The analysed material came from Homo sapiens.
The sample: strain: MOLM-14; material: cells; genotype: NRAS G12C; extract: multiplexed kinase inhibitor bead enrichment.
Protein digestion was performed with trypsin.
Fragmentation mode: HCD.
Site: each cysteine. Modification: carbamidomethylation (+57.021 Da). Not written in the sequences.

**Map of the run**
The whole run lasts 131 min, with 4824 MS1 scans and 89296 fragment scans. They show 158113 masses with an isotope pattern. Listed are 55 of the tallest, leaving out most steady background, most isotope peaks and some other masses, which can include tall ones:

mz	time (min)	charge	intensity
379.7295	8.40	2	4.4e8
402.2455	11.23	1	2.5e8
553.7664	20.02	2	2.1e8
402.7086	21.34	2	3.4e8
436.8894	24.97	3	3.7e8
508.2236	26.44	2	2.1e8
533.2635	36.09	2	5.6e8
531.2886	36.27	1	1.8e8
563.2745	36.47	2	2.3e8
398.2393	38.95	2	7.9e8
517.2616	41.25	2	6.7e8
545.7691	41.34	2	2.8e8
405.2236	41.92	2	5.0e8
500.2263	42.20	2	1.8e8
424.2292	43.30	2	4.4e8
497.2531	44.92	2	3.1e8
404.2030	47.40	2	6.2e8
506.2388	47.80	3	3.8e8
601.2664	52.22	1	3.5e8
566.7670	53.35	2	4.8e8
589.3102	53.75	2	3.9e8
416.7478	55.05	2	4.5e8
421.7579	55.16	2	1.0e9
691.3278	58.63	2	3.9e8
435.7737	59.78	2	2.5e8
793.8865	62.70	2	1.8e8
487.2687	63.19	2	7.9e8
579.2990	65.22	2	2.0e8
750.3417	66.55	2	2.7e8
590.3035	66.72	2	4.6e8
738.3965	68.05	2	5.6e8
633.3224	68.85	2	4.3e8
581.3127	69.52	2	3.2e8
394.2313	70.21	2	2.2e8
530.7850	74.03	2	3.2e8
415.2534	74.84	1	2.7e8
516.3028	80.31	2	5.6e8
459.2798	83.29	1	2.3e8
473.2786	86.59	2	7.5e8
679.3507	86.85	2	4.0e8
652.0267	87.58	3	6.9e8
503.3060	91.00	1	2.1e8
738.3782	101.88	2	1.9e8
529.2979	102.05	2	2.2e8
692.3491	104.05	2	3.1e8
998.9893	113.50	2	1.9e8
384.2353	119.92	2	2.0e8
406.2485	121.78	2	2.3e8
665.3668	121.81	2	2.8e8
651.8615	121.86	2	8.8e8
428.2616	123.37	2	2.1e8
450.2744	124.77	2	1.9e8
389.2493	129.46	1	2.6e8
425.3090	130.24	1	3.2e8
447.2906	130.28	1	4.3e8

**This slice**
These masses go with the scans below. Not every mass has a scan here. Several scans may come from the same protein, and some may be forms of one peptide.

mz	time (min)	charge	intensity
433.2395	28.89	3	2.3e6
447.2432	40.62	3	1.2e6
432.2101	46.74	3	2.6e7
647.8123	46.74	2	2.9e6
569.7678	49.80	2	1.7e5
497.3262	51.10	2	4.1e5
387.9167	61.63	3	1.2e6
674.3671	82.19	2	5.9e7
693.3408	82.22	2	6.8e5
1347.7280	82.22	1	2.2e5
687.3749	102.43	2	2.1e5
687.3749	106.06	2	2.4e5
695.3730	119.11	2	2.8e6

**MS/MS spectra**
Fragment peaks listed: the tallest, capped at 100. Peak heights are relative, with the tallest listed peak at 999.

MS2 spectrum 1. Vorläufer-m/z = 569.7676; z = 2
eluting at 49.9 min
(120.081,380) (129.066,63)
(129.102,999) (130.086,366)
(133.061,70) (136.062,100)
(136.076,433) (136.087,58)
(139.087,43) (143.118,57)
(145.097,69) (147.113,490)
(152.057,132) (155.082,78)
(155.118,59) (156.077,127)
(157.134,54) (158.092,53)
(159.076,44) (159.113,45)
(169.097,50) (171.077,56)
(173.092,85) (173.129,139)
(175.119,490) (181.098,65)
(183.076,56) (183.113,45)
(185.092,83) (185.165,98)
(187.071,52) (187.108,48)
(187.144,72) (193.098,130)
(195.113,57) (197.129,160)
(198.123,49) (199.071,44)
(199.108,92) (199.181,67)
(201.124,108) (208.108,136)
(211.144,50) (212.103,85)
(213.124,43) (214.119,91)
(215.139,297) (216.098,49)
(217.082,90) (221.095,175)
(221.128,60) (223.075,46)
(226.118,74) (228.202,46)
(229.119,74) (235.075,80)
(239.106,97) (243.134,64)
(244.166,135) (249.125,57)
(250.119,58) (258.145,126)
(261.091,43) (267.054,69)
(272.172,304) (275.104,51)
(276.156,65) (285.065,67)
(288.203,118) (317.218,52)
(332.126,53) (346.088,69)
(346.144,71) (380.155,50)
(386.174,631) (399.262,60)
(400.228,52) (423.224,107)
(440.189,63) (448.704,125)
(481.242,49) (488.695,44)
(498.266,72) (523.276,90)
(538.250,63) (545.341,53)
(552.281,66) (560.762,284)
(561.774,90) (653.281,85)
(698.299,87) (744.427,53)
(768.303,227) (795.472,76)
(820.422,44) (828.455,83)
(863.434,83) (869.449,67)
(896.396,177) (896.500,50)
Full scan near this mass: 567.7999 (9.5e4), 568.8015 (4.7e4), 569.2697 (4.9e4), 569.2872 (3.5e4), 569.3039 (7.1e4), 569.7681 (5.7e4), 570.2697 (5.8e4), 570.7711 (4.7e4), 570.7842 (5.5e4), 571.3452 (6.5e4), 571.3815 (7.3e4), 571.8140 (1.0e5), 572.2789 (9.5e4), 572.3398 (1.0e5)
Peptide call: ELKDDDFEK, 99%
Ion assignments: Imm-F 120.08 | y1-H2O 129.10 | y1-NH3 130.09 | y1 147.11 | a2 215.14 | b2 243.13 | y2-H2O 258.15 | y2 276.16 | int(DDD) 346.09 | y3 423.22 | y7-NH3²⁺ 440.19 | y7²⁺ 448.70 | y4 538.25 | precursor-H2O²⁺ 560.76 | y5 653.28 | b6-H2O 698.30 | y6 768.30 | y7 896.40

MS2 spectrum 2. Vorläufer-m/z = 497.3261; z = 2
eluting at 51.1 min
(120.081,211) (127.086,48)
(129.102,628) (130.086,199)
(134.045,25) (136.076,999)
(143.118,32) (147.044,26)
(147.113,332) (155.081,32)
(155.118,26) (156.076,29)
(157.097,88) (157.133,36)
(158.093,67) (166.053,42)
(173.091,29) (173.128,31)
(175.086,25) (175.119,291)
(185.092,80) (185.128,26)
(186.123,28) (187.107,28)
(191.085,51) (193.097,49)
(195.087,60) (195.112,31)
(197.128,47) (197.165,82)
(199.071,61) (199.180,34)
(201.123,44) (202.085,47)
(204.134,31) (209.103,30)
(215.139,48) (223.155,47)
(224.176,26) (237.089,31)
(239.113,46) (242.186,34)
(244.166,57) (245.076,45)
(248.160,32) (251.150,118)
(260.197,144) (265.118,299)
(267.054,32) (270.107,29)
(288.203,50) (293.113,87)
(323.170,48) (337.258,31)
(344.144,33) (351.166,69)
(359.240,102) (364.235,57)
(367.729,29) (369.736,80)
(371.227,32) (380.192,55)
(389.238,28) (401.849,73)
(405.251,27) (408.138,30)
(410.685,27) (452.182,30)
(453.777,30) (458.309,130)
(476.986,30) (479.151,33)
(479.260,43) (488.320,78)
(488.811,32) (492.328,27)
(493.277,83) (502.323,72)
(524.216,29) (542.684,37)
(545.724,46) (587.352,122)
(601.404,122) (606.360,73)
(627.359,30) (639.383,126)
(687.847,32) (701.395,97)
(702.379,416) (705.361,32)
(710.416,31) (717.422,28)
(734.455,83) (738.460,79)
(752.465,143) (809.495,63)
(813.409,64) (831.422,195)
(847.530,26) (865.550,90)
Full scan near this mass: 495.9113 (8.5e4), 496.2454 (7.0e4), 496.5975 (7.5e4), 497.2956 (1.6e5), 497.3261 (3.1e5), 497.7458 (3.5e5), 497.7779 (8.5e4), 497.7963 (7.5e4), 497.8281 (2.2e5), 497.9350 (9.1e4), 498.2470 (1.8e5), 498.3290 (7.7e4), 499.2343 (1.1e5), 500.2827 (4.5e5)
Peptide call: KLIHLEIK, 99%
Ion assignments: y1-H2O 129.10 | y1-NH3 130.09 | y1 147.11 | b2-H2O 224.18 | b2 242.19 | y2 260.20 | b3-H2O 337.26 | b6²⁺ 367.73 | y3-H2O 371.23 | y3 389.24 | precursor-H2O²⁺ 488.32 | precursor-NH3²⁺ 488.81 | b4 492.33 | y4 502.32 | y5 639.38 | b6-NH3 717.42 | b6 734.46 | y6 752.47 | y7 865.55

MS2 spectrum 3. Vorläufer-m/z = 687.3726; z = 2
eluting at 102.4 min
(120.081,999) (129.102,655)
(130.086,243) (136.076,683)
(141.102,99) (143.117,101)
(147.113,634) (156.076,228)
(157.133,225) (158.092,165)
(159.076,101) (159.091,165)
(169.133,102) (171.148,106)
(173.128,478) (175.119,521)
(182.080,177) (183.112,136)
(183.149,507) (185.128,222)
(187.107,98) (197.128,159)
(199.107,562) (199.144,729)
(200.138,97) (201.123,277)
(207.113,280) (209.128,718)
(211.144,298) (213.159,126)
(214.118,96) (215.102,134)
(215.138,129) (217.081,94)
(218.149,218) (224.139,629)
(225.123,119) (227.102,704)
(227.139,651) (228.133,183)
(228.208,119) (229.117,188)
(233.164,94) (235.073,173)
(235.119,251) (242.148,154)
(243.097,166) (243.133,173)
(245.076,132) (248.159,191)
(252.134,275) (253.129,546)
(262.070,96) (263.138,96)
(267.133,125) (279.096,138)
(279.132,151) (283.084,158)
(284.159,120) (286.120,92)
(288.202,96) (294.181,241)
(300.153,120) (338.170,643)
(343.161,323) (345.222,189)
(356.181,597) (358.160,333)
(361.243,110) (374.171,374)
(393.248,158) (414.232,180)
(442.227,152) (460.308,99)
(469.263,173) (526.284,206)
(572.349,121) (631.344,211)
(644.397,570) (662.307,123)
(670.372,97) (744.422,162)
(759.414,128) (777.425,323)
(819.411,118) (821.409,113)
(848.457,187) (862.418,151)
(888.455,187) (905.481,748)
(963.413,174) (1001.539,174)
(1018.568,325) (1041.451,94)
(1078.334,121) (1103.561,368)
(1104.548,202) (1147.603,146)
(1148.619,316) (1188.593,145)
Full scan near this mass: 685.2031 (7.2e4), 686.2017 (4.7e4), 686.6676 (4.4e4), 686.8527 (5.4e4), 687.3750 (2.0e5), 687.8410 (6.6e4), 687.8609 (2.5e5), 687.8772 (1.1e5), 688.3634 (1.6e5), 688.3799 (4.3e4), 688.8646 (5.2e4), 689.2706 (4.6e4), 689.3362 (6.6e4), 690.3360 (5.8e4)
Peptide call: (+26)-ISELGAGNGGVVFK, 90%
Ion assignments: Imm-F 120.08 | y1-H2O 129.10 | y1-NH3 130.09 | y1 147.11 | a2 199.14 | b2-H2O 209.13 | int(GGV) 214.12 | b2 227.14 | int(LGA) 242.15 | y2 294.18 | int(ELG) 300.15 | b3-H2O 338.17 | b3 356.18 | y3 393.25 | b4 469.26 | b5 526.28 | y8 777.43 | y9 848.46 | y10-NH3 888.46 | y10 905.48 | y11-NH3 1001.54 | y11 1018.57 | y12 1147.60

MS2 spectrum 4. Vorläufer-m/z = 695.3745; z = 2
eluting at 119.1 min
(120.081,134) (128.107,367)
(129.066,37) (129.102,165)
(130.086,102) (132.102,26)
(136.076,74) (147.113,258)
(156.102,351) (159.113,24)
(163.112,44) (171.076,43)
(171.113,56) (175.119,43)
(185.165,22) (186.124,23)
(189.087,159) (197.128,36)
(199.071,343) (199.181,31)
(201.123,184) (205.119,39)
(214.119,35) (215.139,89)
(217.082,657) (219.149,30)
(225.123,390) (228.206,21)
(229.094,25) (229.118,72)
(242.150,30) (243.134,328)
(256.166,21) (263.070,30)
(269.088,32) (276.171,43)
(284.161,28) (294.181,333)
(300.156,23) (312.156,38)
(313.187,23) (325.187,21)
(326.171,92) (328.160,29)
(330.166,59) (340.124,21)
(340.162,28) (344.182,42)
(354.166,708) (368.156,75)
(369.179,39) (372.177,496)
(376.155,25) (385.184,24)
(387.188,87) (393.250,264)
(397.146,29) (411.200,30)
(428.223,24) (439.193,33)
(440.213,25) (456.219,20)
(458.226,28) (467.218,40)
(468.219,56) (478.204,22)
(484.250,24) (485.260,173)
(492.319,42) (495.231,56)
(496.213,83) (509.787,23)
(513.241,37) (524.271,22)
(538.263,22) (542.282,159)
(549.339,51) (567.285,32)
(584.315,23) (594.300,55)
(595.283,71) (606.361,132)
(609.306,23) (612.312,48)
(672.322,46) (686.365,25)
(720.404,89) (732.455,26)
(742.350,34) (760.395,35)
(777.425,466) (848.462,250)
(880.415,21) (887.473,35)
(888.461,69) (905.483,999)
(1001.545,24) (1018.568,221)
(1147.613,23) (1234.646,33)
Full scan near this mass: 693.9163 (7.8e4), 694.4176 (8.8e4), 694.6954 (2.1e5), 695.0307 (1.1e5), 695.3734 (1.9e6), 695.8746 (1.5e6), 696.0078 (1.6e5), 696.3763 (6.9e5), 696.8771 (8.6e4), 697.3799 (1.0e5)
Compared with scan 3, the neutral mass is about 16.00 Da heavier. The peaks in common include scan 3's y1, y2, y3, y8, y9, y10, y11 and y12. Moved by the same mass: that scan's b3 to 372.18, b4 to 485.26, b5 to 542.28.
Peptide call: (ac)-ISELGAGNGGVVFK, 90%
Ion assignments: Imm-F 120.08 | a1 128.11 | int(GA) 129.07 | y1-H2O 129.10 | y1-NH3 130.09 | y1 147.11 | b1 156.10 | int(LG) 171.11 | int(SE-CO) 189.09 | int(SE-H2O) 199.07 | int(GGV) 214.12 | a2 215.14 | int(SE) 217.08 | b2-H2O 225.12 | int(GNG) 229.09 | int(LGA) 242.15 | b2 243.13 | int(GVV) 256.17 | y2-H2O 276.17 | y2 294.18 | int(ELG) 300.16 | int(SEL-H2O) 312.16 | int(GGVV) 313.19 | int(NGGV) 328.16 | int(SEL) 330.17 | a3 344.18 | b3-H2O 354.17 | b3 372.18 | int(SELG) 387.19 | y3 393.25 | b4 485.26 | y4 492.32 | y11²⁺ 509.79 | b5-H2O 524.27 | b5 542.28 | y5 549.34 | y6 606.36 | precursor-H2O²⁺ 686.37 | y7 720.40 | y8-NH3 760.40 | y8 777.43 | y9 848.46 | b10-H2O 880.42 | y10-NH3 888.46 | y10 905.48 | y11-NH3 1001.55 | y11 1018.57 | y12 1147.61 | y13 1234.65

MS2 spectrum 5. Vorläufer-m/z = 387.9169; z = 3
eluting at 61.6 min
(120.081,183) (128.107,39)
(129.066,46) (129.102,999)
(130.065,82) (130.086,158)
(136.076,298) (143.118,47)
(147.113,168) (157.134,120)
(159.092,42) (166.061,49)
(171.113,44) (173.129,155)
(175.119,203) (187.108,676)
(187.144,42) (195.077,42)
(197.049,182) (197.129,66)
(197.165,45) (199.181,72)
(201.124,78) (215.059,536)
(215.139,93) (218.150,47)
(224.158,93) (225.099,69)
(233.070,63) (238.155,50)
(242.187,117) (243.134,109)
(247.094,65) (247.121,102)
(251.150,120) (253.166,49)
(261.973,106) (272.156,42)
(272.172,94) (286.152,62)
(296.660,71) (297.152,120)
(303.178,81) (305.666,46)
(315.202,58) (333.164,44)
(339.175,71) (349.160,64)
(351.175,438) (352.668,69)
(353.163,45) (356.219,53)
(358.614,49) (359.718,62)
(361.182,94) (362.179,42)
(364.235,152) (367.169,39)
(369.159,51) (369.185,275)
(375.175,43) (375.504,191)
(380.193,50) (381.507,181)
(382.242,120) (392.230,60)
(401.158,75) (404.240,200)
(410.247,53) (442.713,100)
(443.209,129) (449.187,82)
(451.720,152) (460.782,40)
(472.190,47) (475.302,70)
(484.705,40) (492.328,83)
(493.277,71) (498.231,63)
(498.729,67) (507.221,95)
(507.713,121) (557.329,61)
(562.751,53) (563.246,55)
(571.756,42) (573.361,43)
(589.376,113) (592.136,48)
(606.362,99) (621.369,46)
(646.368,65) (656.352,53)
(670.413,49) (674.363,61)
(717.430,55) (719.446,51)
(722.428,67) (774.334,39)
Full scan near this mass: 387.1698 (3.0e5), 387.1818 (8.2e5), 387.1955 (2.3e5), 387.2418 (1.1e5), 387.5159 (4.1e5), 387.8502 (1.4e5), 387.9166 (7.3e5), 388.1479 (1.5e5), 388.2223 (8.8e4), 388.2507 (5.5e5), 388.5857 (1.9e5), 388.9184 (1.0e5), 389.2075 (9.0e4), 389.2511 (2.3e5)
Relative to scan 2, this peptide measures about 168.09 Da heavier. Recurring here: that scan's b2 and b4. Moved by the same mass: that scan's y1 to 315.20 (y3 here), y3 to 557.33 (y5 here), y4 to 670.41 (y6 here).
Peptide call: KLIHLEIKPA, 85%; anything else, 15%
Ion assignments: y2 187.11 | b4-NH3²⁺ 238.16 | b2 242.19 | y3 315.20 | precursor-NH3³⁺ 382.24 | y7²⁺ 404.24 | y8²⁺ 460.78 | b4-NH3 475.30 | b4 492.33 | y5 557.33 | y6 670.41 | b6-NH3 717.43

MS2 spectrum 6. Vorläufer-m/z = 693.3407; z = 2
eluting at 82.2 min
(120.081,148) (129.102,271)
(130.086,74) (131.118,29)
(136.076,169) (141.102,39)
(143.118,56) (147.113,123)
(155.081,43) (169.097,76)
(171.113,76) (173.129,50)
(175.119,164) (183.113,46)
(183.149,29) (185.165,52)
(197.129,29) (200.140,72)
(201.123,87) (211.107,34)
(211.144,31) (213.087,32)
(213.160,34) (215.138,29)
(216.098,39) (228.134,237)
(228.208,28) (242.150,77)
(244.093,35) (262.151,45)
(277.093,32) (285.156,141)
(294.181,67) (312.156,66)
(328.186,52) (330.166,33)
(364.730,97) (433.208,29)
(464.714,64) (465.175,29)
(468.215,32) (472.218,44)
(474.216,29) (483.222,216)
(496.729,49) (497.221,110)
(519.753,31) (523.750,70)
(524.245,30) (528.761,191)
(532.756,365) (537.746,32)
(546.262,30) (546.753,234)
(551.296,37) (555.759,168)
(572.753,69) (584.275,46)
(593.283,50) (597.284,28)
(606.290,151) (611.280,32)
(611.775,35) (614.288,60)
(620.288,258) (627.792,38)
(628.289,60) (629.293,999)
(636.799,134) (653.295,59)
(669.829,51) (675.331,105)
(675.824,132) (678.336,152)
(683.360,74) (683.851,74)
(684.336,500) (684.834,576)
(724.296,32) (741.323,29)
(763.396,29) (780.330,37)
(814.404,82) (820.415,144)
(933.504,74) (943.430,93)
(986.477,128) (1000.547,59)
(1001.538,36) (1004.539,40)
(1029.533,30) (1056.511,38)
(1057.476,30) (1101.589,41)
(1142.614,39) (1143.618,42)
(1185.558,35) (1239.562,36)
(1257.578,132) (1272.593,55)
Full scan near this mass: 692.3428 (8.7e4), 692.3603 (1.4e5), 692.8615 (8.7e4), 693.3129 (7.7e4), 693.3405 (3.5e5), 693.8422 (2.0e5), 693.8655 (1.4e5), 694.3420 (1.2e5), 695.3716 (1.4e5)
Peptide call: no confident match

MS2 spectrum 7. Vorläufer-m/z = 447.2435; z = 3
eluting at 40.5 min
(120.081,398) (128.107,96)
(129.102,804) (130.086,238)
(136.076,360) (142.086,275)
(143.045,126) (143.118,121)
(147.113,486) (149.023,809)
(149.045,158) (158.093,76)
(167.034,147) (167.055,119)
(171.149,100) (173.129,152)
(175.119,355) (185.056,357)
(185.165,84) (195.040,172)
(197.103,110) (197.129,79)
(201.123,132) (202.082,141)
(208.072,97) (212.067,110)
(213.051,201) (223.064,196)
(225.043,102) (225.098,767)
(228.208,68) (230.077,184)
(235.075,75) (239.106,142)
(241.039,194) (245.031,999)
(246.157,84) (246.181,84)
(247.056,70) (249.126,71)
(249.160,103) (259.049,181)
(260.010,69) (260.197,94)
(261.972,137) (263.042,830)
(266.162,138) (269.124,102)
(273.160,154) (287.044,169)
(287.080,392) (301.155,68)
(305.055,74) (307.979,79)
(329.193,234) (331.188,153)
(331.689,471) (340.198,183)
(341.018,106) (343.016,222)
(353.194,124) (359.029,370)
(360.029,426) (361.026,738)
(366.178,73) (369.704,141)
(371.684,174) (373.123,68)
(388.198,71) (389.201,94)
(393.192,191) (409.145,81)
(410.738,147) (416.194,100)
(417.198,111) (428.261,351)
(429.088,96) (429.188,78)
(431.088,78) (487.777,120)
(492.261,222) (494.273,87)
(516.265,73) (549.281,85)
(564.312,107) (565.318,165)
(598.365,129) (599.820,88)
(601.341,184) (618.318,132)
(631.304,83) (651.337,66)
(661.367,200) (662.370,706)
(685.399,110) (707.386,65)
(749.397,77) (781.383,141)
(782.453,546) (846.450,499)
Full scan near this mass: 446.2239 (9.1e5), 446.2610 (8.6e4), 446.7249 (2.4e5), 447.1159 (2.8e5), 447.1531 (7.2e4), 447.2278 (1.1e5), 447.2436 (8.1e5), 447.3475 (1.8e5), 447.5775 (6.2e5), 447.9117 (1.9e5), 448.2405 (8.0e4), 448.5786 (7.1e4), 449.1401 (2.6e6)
Peptide call: (ac)-VSHKPSGLVM(ox)AR, 85%; anything else, 15%
Ion assignments: b1 142.09 | y1-NH3 158.09 | y1 175.12 | a2 201.12 | y2 246.16 | y3-CH4SO 329.19 | y6²⁺ 331.69 | b3 366.18 | y3 393.19 | y4-CH4SO 428.26 | y9²⁺ 487.78 | y4 492.26 | b4 494.27 | y6-CH4SO 598.37 | y11²⁺ 599.82 | y6 662.37 | y7-CH4SO 685.40 | y7 749.40 | y8-CH4SO 782.45 | y8 846.45

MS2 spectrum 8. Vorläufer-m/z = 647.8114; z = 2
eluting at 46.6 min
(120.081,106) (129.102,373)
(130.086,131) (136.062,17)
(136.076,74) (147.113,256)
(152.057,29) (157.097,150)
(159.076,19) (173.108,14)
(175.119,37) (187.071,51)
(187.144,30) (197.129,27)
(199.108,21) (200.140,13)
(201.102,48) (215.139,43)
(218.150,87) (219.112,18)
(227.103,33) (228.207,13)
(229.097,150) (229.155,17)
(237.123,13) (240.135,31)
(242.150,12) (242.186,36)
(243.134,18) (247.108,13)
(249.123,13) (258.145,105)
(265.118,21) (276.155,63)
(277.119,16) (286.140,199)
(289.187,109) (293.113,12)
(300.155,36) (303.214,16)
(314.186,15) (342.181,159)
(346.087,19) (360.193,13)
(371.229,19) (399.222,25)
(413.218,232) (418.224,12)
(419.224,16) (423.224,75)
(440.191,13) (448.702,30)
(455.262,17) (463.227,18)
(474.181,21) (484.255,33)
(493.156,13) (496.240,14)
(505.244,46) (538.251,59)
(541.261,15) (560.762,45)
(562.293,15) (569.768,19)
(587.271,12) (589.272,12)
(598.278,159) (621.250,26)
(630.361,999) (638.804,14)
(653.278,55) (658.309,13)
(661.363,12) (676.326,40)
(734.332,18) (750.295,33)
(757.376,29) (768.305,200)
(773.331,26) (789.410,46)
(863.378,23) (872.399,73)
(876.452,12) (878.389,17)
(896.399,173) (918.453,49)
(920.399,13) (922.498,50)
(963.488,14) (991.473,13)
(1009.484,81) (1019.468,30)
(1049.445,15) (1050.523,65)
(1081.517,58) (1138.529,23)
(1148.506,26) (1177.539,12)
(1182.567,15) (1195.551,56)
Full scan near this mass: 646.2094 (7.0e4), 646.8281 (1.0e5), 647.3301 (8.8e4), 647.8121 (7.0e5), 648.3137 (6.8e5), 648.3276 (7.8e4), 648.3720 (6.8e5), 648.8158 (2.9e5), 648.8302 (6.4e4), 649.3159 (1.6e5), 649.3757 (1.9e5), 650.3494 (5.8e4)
Compared with scan 1, the neutral mass is about 156.09 Da heavier. Recurring here: that scan's y1, y2, y3, y4, y5, y6, y7 and y7²⁺. Moved by the same mass: scan 1's b2 to 399.22 (b4 here).
Peptide call: VGELKDDDFEK, 99%
Ion assignments: Imm-F 120.08 | a2 129.10 | y1-NH3 130.09 | y1 147.11 | b2 157.10 | int(GE-CO) 159.08 | int(GE) 187.07 | int(EL-CO) 215.14 | int(LK) 242.19 | int(EL) 243.13 | int(FE-CO) 249.12 | a3 258.15 | y2 276.16 | int(FE) 277.12 | b3 286.14 | int(GEL) 300.16 | int(DDD) 346.09 | a4 371.23 | b4 399.22 | y3 423.22 | y7-NH3²⁺ 440.19 | y7²⁺ 448.70 | int(KDDD) 474.18 | int(DDDF) 493.16 | y8-H2O²⁺ 496.24 | y8²⁺ 505.24 | y4 538.25 | y9-H2O²⁺ 560.76 | y9²⁺ 569.77 | y10-H2O²⁺ 589.27 | y10²⁺ 598.28 | precursor-H2O²⁺ 638.80 | y5 653.28 | y6-H2O 750.30 | b7 757.38 | y6 768.31 | b8 872.40 | y7-H2O 878.39 | y7 896.40 | y8-H2O 991.47 | y8 1009.48 | b9 1019.47 | y9 1138.53 | b10 1148.51 | y10-H2O 1177.54 | y10 1195.55

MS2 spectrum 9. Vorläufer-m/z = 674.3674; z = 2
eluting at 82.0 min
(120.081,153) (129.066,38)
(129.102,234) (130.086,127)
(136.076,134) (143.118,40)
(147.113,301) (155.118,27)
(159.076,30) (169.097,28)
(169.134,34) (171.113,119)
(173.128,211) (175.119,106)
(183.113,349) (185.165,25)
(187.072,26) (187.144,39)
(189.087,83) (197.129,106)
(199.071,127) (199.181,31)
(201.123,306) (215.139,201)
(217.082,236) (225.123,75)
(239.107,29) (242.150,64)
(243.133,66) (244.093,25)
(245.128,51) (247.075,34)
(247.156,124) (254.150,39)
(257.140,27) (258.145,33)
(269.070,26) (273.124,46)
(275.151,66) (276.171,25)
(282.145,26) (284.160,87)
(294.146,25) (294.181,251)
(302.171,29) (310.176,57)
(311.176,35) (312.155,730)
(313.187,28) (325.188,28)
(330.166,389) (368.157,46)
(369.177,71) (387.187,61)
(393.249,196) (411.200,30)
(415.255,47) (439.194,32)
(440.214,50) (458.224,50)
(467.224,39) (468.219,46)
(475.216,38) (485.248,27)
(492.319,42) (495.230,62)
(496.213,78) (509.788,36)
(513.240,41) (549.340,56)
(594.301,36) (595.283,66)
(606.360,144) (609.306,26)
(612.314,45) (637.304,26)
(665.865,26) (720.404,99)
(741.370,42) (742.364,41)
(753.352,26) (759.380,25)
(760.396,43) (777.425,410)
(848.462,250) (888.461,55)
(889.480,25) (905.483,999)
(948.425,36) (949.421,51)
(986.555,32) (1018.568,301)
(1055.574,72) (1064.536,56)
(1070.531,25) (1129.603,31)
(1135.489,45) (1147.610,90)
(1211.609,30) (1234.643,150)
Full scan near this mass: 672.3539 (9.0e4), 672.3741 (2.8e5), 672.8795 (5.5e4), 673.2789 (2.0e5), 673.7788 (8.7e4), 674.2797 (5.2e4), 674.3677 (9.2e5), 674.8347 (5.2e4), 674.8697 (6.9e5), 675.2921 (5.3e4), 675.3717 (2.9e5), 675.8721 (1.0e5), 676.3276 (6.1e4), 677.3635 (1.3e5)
Relative to scan 3, the neutral mass is about 26.01 Da lighter. The peaks in common include that scan's y1, y2, y3, y8, y9, y10, y11 and y12. Moved by the same mass: that scan's b2 to 201.12, b3 to 330.17.
Peptide call: ISELGAGNGGVVFK, 99%
Ion assignments: Imm-F 120.08 | int(GA) 129.07 | y1-H2O 129.10 | y1-NH3 130.09 | int(LG-CO) 143.12 | y1 147.11 | int(LG) 171.11 | a2 173.13 | b2-H2O 183.11 | int(SE-CO) 189.09 | int(SE-H2O) 199.07 | b2 201.12 | int(EL-CO) 215.14 | int(SE) 217.08 | int(EL-H2O) 225.12 | int(LGA) 242.15 | int(EL) 243.13 | y2-H2O 276.17 | y2 294.18 | a3 302.17 | b3-H2O 312.16 | int(GGVV) 313.19 | b3 330.17 | int(SELG) 387.19 | y3 393.25 | y4 492.32 | y11²⁺ 509.79 | y5 549.34 | y6 606.36 | y13-NH3²⁺ 609.31 | y7 720.40 | y8-NH3 760.40 | y8 777.43 | y9 848.46 | y10-NH3 888.46 | y10 905.48 | y11 1018.57 | y12-H2O 1129.60 | y12 1147.61 | y13 1234.64

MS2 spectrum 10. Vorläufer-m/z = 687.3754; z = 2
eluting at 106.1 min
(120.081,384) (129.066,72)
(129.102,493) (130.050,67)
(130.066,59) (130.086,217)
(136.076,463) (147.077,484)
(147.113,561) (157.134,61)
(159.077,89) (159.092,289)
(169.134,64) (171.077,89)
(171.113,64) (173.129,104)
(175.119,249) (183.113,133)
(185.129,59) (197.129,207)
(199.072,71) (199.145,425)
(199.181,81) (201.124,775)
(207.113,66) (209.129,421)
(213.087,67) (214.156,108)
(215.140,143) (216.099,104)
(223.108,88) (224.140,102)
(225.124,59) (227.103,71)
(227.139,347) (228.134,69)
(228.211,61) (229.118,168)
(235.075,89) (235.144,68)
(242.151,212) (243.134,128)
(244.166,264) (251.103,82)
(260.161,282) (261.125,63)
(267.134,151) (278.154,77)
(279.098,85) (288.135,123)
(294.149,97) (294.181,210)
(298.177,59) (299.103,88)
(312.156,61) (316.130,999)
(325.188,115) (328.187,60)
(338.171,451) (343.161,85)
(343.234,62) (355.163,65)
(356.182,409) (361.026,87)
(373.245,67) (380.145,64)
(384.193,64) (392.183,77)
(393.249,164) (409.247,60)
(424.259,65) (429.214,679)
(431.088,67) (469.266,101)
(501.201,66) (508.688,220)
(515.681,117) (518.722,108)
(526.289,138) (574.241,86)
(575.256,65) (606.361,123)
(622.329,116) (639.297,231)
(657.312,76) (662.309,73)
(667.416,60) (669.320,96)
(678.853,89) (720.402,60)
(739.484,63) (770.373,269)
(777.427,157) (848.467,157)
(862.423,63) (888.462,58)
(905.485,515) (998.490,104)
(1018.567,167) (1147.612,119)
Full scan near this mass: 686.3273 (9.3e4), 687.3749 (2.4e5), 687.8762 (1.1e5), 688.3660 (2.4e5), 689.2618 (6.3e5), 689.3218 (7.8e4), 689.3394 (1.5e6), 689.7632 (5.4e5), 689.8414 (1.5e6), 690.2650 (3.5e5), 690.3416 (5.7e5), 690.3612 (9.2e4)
The same precursor as scan 3, but 4 min later. Shared peaks include that scan's y1, y2, y3, y8, y9, y10, y11 and y12.
Peptide call: (+26)-ISELGAGNGGVVFK, 90%
Ion assignments: Imm-F 120.08 | y1-H2O 129.10 | y1-NH3 130.09 | y1 147.11 | a2 199.15 | b2-H2O 209.13 | b2 227.14 | int(LGA) 242.15 | y2 294.18 | a3 328.19 | b3-H2O 338.17 | b3 356.18 | y3 393.25 | b4 469.27 | b5 526.29 | y6 606.36 | y7 720.40 | y8 777.43 | y9 848.47 | y10-NH3 888.46 | y10 905.49 | y11 1018.57 | y12 1147.61

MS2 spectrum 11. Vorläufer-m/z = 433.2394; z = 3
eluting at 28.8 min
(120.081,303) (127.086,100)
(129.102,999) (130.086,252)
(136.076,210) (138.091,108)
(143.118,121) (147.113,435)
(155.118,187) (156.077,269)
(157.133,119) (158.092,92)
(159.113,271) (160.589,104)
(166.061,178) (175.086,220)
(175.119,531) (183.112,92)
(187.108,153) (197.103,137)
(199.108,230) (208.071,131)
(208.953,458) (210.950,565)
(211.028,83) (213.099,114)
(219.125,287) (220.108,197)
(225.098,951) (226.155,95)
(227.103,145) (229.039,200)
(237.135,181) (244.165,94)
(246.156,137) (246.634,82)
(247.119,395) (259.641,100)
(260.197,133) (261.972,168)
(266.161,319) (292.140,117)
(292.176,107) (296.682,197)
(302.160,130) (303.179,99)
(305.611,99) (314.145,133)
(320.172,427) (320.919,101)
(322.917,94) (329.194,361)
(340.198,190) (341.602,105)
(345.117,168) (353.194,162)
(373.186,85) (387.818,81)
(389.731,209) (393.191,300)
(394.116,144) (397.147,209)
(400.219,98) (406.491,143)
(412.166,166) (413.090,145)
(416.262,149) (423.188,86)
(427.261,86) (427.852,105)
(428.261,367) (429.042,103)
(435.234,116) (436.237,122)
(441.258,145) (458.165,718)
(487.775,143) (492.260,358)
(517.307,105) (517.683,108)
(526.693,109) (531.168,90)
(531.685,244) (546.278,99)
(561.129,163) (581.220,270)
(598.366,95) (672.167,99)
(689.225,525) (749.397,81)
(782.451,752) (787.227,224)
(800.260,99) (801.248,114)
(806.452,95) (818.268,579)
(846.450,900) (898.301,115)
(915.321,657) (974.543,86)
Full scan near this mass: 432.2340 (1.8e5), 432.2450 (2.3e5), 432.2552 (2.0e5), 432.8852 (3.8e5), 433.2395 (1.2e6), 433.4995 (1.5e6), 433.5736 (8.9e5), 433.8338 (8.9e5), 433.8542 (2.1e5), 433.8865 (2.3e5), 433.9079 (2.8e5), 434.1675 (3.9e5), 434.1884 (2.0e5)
Relative to scan 7, this peptide measures about 42.01 Da lighter. Shared peaks include scan 7's y1, y2, y3, y4, y7, y8 and y9²⁺.
Peptide call: VSHKPSGLVM(ox)AR, 99%
Ion assignments: y1-NH3 158.09 | a2 159.11 | y1 175.12 | b2 187.11 | y2 246.16 | y4²⁺ 246.63 | y5²⁺ 303.18 | y3-CH4SO 329.19 | y3 393.19 | y11³⁺ 400.22 | y4-CH4SO 428.26 | b4-NH3 435.23 | y9²⁺ 487.78 | y4 492.26 | y6-CH4SO 598.37 | y7 749.40 | y8-CH4SO 782.45 | b8 806.45 | y8 846.45 | y9 974.54

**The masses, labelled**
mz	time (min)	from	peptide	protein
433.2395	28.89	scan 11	VSHKPSGLVM(ox)AR	MAP2K1
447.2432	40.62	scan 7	(ac)-VSHKPSGLVM(ox)AR	MAP2K1
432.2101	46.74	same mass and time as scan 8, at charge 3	VGELKDDDFEK	MAP2K1
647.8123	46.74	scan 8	VGELKDDDFEK	MAP2K1
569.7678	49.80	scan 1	ELKDDDFEK	MAP2K1
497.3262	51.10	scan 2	KLIHLEIK	MAP2K1 (or a close relative)
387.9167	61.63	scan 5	KLIHLEIKPA	MAP2K1 (or a close relative)
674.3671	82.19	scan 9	ISELGAGNGGVVFK	MAP2K1
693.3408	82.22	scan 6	unknown	-
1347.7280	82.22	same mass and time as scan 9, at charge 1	ISELGAGNGGVVFK	MAP2K1
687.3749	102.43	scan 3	(+26)-ISELGAGNGGVVFK	MAP2K1
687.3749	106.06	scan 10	(+26)-ISELGAGNGGVVFK	MAP2K1
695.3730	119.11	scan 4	(ac)-ISELGAGNGGVVFK	MAP2K1

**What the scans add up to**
- Scans 1, 2, 3, 4, 5, 7, 8, 9, 10 and 11: 6 peptides of Dual specificity mitogen-activated protein kinase kinase 1 (MAP2K1, Q02750). These scans cover residues 60-106 of its 393 residues. 2 of the peptides could also come from a close relative.